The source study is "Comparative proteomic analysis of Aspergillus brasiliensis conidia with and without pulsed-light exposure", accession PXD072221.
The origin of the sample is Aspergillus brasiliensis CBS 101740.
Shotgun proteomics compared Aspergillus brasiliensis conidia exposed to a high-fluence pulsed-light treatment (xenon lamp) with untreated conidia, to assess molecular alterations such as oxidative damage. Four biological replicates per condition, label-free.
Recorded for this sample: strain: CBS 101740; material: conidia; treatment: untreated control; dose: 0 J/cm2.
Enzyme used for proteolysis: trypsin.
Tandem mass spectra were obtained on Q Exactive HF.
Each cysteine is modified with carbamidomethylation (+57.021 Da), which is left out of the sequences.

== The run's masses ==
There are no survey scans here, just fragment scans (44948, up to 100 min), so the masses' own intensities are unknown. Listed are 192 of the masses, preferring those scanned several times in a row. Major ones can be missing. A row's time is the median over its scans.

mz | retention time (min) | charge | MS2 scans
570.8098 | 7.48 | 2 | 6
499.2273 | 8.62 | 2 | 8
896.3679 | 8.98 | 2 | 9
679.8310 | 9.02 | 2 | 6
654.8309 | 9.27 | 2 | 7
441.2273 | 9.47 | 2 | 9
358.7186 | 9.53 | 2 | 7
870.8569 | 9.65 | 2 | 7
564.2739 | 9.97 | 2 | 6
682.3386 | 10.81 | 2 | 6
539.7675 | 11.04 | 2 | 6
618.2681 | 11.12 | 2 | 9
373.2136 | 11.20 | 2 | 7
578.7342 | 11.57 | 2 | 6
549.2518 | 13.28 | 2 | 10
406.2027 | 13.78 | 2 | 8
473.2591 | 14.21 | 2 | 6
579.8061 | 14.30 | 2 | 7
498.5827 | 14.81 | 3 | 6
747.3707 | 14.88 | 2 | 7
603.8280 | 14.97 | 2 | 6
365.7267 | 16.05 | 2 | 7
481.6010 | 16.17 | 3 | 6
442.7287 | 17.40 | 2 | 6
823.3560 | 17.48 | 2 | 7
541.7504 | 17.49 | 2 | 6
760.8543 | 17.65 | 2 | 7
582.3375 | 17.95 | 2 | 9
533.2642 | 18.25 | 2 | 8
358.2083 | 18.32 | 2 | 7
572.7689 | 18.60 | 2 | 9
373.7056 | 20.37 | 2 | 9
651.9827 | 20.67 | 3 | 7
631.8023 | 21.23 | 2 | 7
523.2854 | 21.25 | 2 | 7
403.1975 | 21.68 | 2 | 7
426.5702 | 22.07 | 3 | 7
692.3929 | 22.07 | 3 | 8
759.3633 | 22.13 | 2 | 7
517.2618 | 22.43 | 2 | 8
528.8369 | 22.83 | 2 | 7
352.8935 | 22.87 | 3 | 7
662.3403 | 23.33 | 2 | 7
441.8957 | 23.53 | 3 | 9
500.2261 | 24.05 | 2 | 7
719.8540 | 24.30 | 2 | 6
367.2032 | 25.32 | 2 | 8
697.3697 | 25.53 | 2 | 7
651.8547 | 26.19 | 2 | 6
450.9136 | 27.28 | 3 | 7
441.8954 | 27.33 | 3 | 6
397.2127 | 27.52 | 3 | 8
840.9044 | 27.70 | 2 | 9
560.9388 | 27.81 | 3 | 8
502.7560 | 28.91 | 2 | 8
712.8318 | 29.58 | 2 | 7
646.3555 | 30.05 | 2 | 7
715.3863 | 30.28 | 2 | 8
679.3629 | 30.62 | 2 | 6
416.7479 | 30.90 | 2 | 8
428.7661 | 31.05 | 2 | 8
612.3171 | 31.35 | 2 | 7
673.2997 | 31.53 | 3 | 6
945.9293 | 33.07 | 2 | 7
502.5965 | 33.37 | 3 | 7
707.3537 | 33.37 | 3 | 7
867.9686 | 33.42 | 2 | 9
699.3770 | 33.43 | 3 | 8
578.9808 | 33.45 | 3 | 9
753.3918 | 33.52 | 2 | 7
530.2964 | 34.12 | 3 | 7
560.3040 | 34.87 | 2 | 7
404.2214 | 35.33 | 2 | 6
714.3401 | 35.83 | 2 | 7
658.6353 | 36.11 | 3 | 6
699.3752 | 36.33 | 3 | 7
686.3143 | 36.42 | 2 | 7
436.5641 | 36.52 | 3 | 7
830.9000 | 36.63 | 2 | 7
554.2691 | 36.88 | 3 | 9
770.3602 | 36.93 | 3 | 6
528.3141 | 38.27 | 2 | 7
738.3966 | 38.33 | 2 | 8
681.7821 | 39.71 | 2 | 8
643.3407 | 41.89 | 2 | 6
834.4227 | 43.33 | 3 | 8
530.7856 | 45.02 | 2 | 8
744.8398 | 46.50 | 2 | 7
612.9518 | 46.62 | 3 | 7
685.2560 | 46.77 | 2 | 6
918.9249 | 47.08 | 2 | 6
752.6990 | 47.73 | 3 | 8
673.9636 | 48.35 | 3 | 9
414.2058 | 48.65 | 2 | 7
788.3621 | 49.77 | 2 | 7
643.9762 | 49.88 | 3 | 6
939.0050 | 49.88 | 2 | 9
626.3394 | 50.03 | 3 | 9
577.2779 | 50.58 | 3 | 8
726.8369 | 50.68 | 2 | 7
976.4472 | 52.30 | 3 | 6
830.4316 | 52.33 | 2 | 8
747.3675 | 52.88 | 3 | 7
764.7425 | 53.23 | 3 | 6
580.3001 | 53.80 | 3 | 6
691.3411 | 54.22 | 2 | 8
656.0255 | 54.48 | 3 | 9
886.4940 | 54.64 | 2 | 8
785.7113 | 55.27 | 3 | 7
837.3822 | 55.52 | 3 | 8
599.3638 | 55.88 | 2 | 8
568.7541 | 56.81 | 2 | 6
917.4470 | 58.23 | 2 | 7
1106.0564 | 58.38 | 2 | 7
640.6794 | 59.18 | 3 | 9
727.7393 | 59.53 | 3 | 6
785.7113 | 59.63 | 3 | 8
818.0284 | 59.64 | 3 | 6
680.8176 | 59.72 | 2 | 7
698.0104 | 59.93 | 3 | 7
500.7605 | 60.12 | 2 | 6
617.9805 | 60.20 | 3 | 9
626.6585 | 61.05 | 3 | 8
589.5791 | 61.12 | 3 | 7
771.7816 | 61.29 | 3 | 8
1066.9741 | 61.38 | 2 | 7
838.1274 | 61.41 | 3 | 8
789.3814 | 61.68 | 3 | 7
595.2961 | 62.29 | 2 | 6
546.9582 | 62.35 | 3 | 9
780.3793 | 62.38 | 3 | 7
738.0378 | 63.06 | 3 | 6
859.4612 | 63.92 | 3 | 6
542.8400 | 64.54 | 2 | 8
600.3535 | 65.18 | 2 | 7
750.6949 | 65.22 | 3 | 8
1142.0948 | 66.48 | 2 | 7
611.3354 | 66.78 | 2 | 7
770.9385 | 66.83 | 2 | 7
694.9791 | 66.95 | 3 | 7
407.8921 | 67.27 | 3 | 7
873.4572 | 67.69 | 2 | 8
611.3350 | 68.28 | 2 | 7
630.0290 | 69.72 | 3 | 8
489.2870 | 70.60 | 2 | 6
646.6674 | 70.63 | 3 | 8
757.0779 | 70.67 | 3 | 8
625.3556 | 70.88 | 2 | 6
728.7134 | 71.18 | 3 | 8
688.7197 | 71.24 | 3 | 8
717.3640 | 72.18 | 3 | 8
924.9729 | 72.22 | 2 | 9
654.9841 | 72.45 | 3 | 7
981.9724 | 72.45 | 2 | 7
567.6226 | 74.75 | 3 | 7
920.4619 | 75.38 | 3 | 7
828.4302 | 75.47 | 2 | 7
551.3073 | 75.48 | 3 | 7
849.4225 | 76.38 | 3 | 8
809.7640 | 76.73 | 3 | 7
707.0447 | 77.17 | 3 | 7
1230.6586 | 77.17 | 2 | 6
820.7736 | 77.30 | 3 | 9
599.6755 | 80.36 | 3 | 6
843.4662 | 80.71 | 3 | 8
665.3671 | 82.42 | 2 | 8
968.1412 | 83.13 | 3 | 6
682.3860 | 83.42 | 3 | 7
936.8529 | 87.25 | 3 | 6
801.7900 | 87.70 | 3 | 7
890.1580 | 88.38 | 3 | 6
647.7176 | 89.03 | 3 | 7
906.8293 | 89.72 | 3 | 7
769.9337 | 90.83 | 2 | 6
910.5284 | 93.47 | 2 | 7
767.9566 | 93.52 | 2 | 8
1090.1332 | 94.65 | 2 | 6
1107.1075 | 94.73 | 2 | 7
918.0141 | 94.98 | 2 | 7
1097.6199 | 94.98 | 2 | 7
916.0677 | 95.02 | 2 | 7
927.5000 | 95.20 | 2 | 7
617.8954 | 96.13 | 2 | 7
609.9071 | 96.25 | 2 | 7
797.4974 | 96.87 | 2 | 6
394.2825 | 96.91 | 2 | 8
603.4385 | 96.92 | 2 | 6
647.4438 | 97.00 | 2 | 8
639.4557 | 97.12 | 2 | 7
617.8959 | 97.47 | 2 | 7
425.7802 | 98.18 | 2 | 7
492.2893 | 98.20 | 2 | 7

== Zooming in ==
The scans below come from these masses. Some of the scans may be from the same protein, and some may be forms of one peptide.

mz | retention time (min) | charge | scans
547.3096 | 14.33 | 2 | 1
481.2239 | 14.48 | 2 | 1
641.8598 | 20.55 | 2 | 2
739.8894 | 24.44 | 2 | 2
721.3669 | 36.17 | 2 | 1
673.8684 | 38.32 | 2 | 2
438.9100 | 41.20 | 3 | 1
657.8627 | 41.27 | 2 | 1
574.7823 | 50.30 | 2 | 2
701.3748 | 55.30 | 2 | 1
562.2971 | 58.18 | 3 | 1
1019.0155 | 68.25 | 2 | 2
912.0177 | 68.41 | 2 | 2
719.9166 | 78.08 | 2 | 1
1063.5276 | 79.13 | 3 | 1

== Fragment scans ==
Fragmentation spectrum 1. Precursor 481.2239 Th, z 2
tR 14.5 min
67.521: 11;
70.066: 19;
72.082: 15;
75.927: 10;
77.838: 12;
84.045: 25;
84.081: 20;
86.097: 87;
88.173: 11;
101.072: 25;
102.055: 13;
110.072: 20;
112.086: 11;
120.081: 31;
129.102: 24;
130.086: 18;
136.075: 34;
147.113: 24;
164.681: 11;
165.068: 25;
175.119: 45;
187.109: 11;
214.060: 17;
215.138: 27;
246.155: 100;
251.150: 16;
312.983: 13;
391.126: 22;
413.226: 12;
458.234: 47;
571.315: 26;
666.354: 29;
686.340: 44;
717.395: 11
Peak assignments: {"175.119": "y1 +R", "246.155": "y2 +A", "458.234": "y4 +PD", "571.315": "y5 +I", "686.340": "y6 +D", "391.126": "b3 +M[+15.9949]QD", "70.066": "immonium P", "84.045": "immonium Q-NH3", "86.097": "immonium L/I", "101.072": "immonium Q", "112.086": "immonium R-NH3"}
Assignment: M[+15.9949]QDIPDAR, confident, 99%
Protein: Carrier domain-containing protein (ASPBRDRAFT_145702, A0A1L9UYG6)

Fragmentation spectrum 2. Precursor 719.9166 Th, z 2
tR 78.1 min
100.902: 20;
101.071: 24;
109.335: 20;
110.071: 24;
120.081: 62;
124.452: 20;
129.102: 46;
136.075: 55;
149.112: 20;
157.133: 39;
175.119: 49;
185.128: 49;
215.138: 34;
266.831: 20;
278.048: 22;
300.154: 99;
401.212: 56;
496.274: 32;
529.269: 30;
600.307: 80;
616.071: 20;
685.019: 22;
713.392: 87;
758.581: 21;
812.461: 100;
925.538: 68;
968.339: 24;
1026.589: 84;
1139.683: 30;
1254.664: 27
Peak assignments: {"175.119": "y1 +R", "401.212": "y3 +PE", "529.269": "y4 +Q", "600.307": "y5 +A", "713.392": "y6 +L", "812.461": "y7 +V", "925.538": "y8 +L", "1026.589": "y9 +T", "1139.683": "y10 +L", "185.128": "b2 +AL", "300.154": "b3 +D", "496.274": "b5-H2O", "157.133": "a2", "215.138": "internal LT", "101.071": "immonium Q"}
Assignment: ALDLTLVLAQPER, confident, 99%
Protein: Carrier domain-containing protein (ASPBRDRAFT_145702, A0A1L9UYG6)

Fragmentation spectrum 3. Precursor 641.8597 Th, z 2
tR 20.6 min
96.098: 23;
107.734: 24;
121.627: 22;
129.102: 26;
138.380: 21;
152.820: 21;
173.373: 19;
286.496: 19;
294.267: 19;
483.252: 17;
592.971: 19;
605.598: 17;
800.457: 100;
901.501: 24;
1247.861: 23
Peak assignments: {"800.457": "y7", "901.501": "y8 +T", "483.252": "b5"}
Assignment: GPNLTPISAEKR, tentative, 60%
Protein: Carrier domain-containing protein (ASPBRDRAFT_145702, A0A1L9UYG6), if the peptide is right

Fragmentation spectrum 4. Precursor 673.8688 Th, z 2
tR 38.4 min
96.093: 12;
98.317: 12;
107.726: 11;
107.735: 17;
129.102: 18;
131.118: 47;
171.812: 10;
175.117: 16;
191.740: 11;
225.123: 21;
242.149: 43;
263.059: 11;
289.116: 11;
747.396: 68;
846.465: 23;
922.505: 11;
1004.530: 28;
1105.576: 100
Peak assignments: {"175.117": "y1 +R", "747.396": "y7", "846.465": "y8 +V", "1004.530": "y10 +GT", "1105.576": "y11 +T", "242.149": "b2 +LQ", "225.123": "b2-NH3"}
Assignment: LQTGTVGSVESLR, fairly confident, 90%
Protein: Carrier domain-containing protein (ASPBRDRAFT_145702, A0A1L9UYG6)

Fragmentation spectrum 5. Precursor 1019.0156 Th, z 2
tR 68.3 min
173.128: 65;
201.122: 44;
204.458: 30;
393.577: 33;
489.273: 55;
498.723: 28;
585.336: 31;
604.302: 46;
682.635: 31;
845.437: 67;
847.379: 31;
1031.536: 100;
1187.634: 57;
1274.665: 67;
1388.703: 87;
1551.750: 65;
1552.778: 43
Peak assignments: {"489.273": "y4", "604.302": "y5 +D", "845.437": "y7 +QL", "1031.536": "y9 +SV", "1187.634": "y11 +GV", "1274.665": "y12 +S", "1388.703": "y13 +N", "1551.750": "y14 +Y", "201.122": "b2 +TV", "173.128": "a2"}
Assignment: TVGDLYNSGVSVQLDSLNR, confident, 99%
Protein: Carrier domain-containing protein (ASPBRDRAFT_145702, A0A1L9UYG6)

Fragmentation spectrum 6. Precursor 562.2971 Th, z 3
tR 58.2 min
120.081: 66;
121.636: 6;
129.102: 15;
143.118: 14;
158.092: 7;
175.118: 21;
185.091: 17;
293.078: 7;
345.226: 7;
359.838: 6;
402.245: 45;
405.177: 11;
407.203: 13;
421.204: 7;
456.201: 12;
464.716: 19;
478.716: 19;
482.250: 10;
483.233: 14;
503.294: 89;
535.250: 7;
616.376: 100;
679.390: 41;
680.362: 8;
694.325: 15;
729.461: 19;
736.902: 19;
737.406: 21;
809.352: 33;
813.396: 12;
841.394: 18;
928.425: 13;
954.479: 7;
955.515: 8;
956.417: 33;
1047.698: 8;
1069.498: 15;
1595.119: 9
Peak assignments: {"175.118": "y1 +R", "345.226": "y3 +IG", "402.245": "y4 +G", "503.294": "y5 +T", "616.376": "y6 +L", "729.461": "y7 +I", "679.390": "y12++", "736.902": "y13++ +D", "809.352": "b7", "405.177": "b7++", "956.417": "b8 +F", "478.716": "b8++", "1069.498": "b9 +I", "535.250": "b9++", "158.092": "y1-NH3", "185.091": "a2", "928.425": "a8", "483.233": "internal PDNR", "694.325": "internal PDNRPN", "120.081": "immonium F", "737.406": "y13++ M+1"}
Assignment: DPDNRPNFILTGIGR, confident, 99%
Protein: Carrier domain-containing protein (ASPBRDRAFT_145702, A0A1L9UYG6)

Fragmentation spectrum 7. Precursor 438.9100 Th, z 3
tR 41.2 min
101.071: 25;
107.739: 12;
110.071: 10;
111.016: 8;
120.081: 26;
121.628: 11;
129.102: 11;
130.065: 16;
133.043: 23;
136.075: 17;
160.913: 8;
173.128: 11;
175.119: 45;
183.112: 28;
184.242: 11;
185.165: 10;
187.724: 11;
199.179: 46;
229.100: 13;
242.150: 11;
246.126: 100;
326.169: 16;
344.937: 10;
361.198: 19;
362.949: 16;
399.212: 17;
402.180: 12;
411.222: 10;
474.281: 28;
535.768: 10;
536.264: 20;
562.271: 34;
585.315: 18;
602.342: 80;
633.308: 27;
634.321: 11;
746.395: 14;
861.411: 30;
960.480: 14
Peak assignments: {"175.119": "y1 +R", "399.212": "y3 +HS", "562.271": "y4 +Y", "633.308": "y5 +A", "746.395": "y6 +L", "861.411": "y7 +D", "960.480": "y8 +V", "535.768": "y9-H2O++", "536.264": "y9-NH3++", "199.179": "a2", "101.071": "immonium Q", "110.071": "immonium H", "136.075": "immonium Y"}
Assignment: LLQVDLAYHSR, confident, 99%
Protein: Carrier domain-containing protein (ASPBRDRAFT_145702, A0A1L9UYG6)

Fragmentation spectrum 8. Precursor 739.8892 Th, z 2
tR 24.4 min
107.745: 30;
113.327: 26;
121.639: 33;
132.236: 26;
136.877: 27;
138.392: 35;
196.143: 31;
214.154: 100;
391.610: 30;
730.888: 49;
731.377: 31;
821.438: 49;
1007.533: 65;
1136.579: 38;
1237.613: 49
Peak assignments: {"821.438": "y8", "1007.533": "y10 +SV", "1136.579": "y11 +E", "1237.613": "y12 +T", "214.154": "a2", "730.888": "precursor-H2O++", "731.377": "precursor-NH3++"}
Assignment: QITESVTQTGTSVK, fairly confident, 90%
Protein: Carrier domain-containing protein (ASPBRDRAFT_145702, A0A1L9UYG6)

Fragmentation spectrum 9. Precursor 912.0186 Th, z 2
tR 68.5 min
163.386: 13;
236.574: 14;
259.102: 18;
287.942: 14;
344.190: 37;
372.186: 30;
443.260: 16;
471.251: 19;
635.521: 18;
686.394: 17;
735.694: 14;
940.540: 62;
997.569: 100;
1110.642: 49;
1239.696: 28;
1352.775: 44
Peak assignments: {"940.540": "y10", "997.569": "y11 +G", "1110.642": "y12 +I", "1239.696": "y13 +E", "1352.775": "y14 +I", "259.102": "b3 +GSN", "372.186": "b4 +I", "471.251": "b5 +V", "344.190": "a4", "443.260": "a5"}
Assignment: GSNIVIEIGPSATLAGPVK, fairly confident, 90%
Protein: Carrier domain-containing protein (ASPBRDRAFT_145702, A0A1L9UYG6)

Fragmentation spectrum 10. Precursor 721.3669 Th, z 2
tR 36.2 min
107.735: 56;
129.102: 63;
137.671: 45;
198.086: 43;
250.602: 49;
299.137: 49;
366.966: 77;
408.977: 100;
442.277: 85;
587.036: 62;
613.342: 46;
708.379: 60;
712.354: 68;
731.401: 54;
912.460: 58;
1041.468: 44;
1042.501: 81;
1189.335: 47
Peak assignments: {"442.277": "y4", "708.379": "y6 +HE", "912.460": "y8 +GF", "198.086": "b2-H2O", "712.354": "precursor-NH3++"}
Assignment: QSAIEGFHEPLGR at M+1, fairly confident, 85%
Protein: Carrier domain-containing protein (ASPBRDRAFT_145702, A0A1L9UYG6)

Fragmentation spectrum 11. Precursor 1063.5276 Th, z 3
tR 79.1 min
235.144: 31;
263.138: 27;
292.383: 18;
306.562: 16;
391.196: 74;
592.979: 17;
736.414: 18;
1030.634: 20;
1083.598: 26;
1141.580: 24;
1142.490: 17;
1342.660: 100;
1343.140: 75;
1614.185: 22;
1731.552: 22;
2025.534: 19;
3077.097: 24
Peak assignments: {"1141.580": "y10", "1342.660": "y24++", "263.138": "b2 +YV", "391.196": "b3 +Q", "235.144": "a2"}
Assignment: YVQLPSEQSELSDDKVEVELYASGLNFK at M+1, tentative, 55%
Protein: Carrier domain-containing protein (ASPBRDRAFT_145702, A0A1L9UYG6), if the peptide is right

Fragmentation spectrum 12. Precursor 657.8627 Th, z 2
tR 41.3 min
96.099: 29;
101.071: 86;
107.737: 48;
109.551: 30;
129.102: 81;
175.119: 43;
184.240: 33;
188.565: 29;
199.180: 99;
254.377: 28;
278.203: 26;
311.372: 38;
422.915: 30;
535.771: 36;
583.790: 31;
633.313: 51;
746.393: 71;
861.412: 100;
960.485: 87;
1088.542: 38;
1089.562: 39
Same neutral mass as scan 7, at another charge and at about the same time. The peaks in common include that scan's y1, y5, y6, y7 and y8.
Peak assignments: {"175.119": "y1 +R", "633.313": "y5", "746.393": "y6 +L", "861.412": "y7 +D", "960.485": "y8 +V", "1088.542": "y9 +Q", "535.771": "y9-H2O++", "199.180": "a2", "101.071": "immonium Q"}
Assignment: LLQVDLAYHSR, confident, 99%
Protein: Carrier domain-containing protein (ASPBRDRAFT_145702, A0A1L9UYG6)

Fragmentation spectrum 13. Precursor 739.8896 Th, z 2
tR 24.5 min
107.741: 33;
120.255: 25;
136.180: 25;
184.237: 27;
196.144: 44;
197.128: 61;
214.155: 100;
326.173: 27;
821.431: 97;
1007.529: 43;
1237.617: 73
Same precursor as scan 8 and at about the same time. Shared peaks include that scan's y8, y10 and y12.
Peak assignments: {"821.431": "y8", "1007.529": "y10 +SV", "1237.617": "y12 +TE", "326.173": "b3-NH3", "214.155": "a2"}
Assignment: QITESVTQTGTSVK, tentative, 60%
Protein: Carrier domain-containing protein (ASPBRDRAFT_145702, A0A1L9UYG6), if the peptide is right

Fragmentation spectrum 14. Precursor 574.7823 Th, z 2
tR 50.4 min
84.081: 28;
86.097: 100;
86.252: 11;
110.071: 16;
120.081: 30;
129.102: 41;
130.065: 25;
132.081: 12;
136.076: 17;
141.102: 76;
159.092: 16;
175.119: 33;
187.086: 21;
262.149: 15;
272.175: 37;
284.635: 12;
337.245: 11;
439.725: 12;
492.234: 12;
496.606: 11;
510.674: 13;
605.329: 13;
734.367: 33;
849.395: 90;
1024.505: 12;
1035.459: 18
Peak assignments: {"175.119": "y1 +R", "262.149": "y2 +S", "492.234": "y4 +TE", "605.329": "y5 +L", "734.367": "y6 +E", "849.395": "y7 +D", "1035.459": "y8 +W", "272.175": "a2", "86.097": "immonium L/I", "159.092": "immonium W"}
Assignment: LWDELTESR, confident, 99%
Protein: Carrier domain-containing protein (ASPBRDRAFT_145702, A0A1L9UYG6)

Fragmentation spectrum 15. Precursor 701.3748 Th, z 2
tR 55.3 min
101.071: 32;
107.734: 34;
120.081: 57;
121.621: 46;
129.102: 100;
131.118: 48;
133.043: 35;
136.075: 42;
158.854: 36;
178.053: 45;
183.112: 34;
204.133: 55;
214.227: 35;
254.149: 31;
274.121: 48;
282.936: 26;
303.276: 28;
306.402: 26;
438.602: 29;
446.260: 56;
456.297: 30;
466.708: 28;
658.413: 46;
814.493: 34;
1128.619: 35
Peak assignments: {"204.133": "y2 +GK", "446.260": "y4 +EL", "658.413": "y6 +LV", "814.493": "y8 +GV", "1128.619": "y11 +AQD", "274.121": "b2 +IC", "129.102": "y1-H2O", "101.071": "immonium Q", "133.043": "immonium C(cam)"}
Assignment: ICAQDGVLVELGK, fairly confident, 90%
Protein: Carrier domain-containing protein (ASPBRDRAFT_145702, A0A1L9UYG6)

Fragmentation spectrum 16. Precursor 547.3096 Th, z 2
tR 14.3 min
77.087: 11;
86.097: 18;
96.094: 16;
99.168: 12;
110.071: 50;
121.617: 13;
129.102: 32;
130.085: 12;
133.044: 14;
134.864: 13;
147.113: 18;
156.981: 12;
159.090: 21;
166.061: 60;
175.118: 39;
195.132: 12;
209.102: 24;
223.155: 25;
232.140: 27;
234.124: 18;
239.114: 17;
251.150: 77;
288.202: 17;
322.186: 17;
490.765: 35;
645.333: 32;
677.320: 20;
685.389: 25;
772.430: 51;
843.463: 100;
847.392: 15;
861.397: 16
Peak assignments: {"175.118": "y1 +R", "288.202": "y2 +I", "772.430": "y7", "843.463": "y8 +A", "490.765": "y9++ +H", "251.150": "b2 +IH", "322.186": "b3 +A", "223.155": "a2", "209.102": "internal HA", "86.097": "immonium L/I", "110.071": "immonium H"}
Assignment: IHASPSNVIR, confident, 99%
Protein: Carrier domain-containing protein (ASPBRDRAFT_145702, A0A1L9UYG6)

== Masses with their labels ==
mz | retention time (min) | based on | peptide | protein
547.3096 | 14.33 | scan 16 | IHASPSNVIR | Carrier domain-containing protein (A0A1L9UYG6)
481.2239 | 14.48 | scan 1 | M[+15.9949]QDIPDAR | Carrier domain-containing protein (A0A1L9UYG6)
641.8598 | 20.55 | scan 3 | GPNLTPISAEKR (uncertain) | Carrier domain-containing protein (A0A1L9UYG6), if the peptide is right
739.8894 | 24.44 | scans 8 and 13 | QITESVTQTGTSVK | Carrier domain-containing protein (A0A1L9UYG6)
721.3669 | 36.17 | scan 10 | QSAIEGFHEPLGR at M+1 | Carrier domain-containing protein (A0A1L9UYG6)
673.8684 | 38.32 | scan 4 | LQTGTVGSVESLR | Carrier domain-containing protein (A0A1L9UYG6)
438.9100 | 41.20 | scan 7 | LLQVDLAYHSR | Carrier domain-containing protein (A0A1L9UYG6)
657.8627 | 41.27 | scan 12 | LLQVDLAYHSR | Carrier domain-containing protein (A0A1L9UYG6)
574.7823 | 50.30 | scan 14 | LWDELTESR | Carrier domain-containing protein (A0A1L9UYG6)
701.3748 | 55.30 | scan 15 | ICAQDGVLVELGK | Carrier domain-containing protein (A0A1L9UYG6)
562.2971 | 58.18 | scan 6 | DPDNRPNFILTGIGR | Carrier domain-containing protein (A0A1L9UYG6)
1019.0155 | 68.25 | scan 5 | TVGDLYNSGVSVQLDSLNR | Carrier domain-containing protein (A0A1L9UYG6)
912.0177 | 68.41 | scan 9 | GSNIVIEIGPSATLAGPVK | Carrier domain-containing protein (A0A1L9UYG6)
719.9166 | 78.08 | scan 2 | ALDLTLVLAQPER | Carrier domain-containing protein (A0A1L9UYG6)
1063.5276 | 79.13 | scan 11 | YVQLPSEQSELSDDKVEVELYASGLNFK at M+1 (uncertain) | Carrier domain-containing protein (A0A1L9UYG6), if the peptide is right

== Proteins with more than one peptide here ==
- Scans 1, 2, 4, 5, 6, 7, 8, 9, 10, 12, 14, 15 and 16: 12 peptides of Carrier domain-containing protein (ASPBRDRAFT_145702, A0A1L9UYG6). These scans cover residues 137-151, 593-601, 737-747, 785-792, 817-849, 866-884, 1615-1627, 1645-1657, 1737-1746, 1869-1881 and 1903-1915 of its 2359 residues. Scans 3, 11 and 13 may belong here too.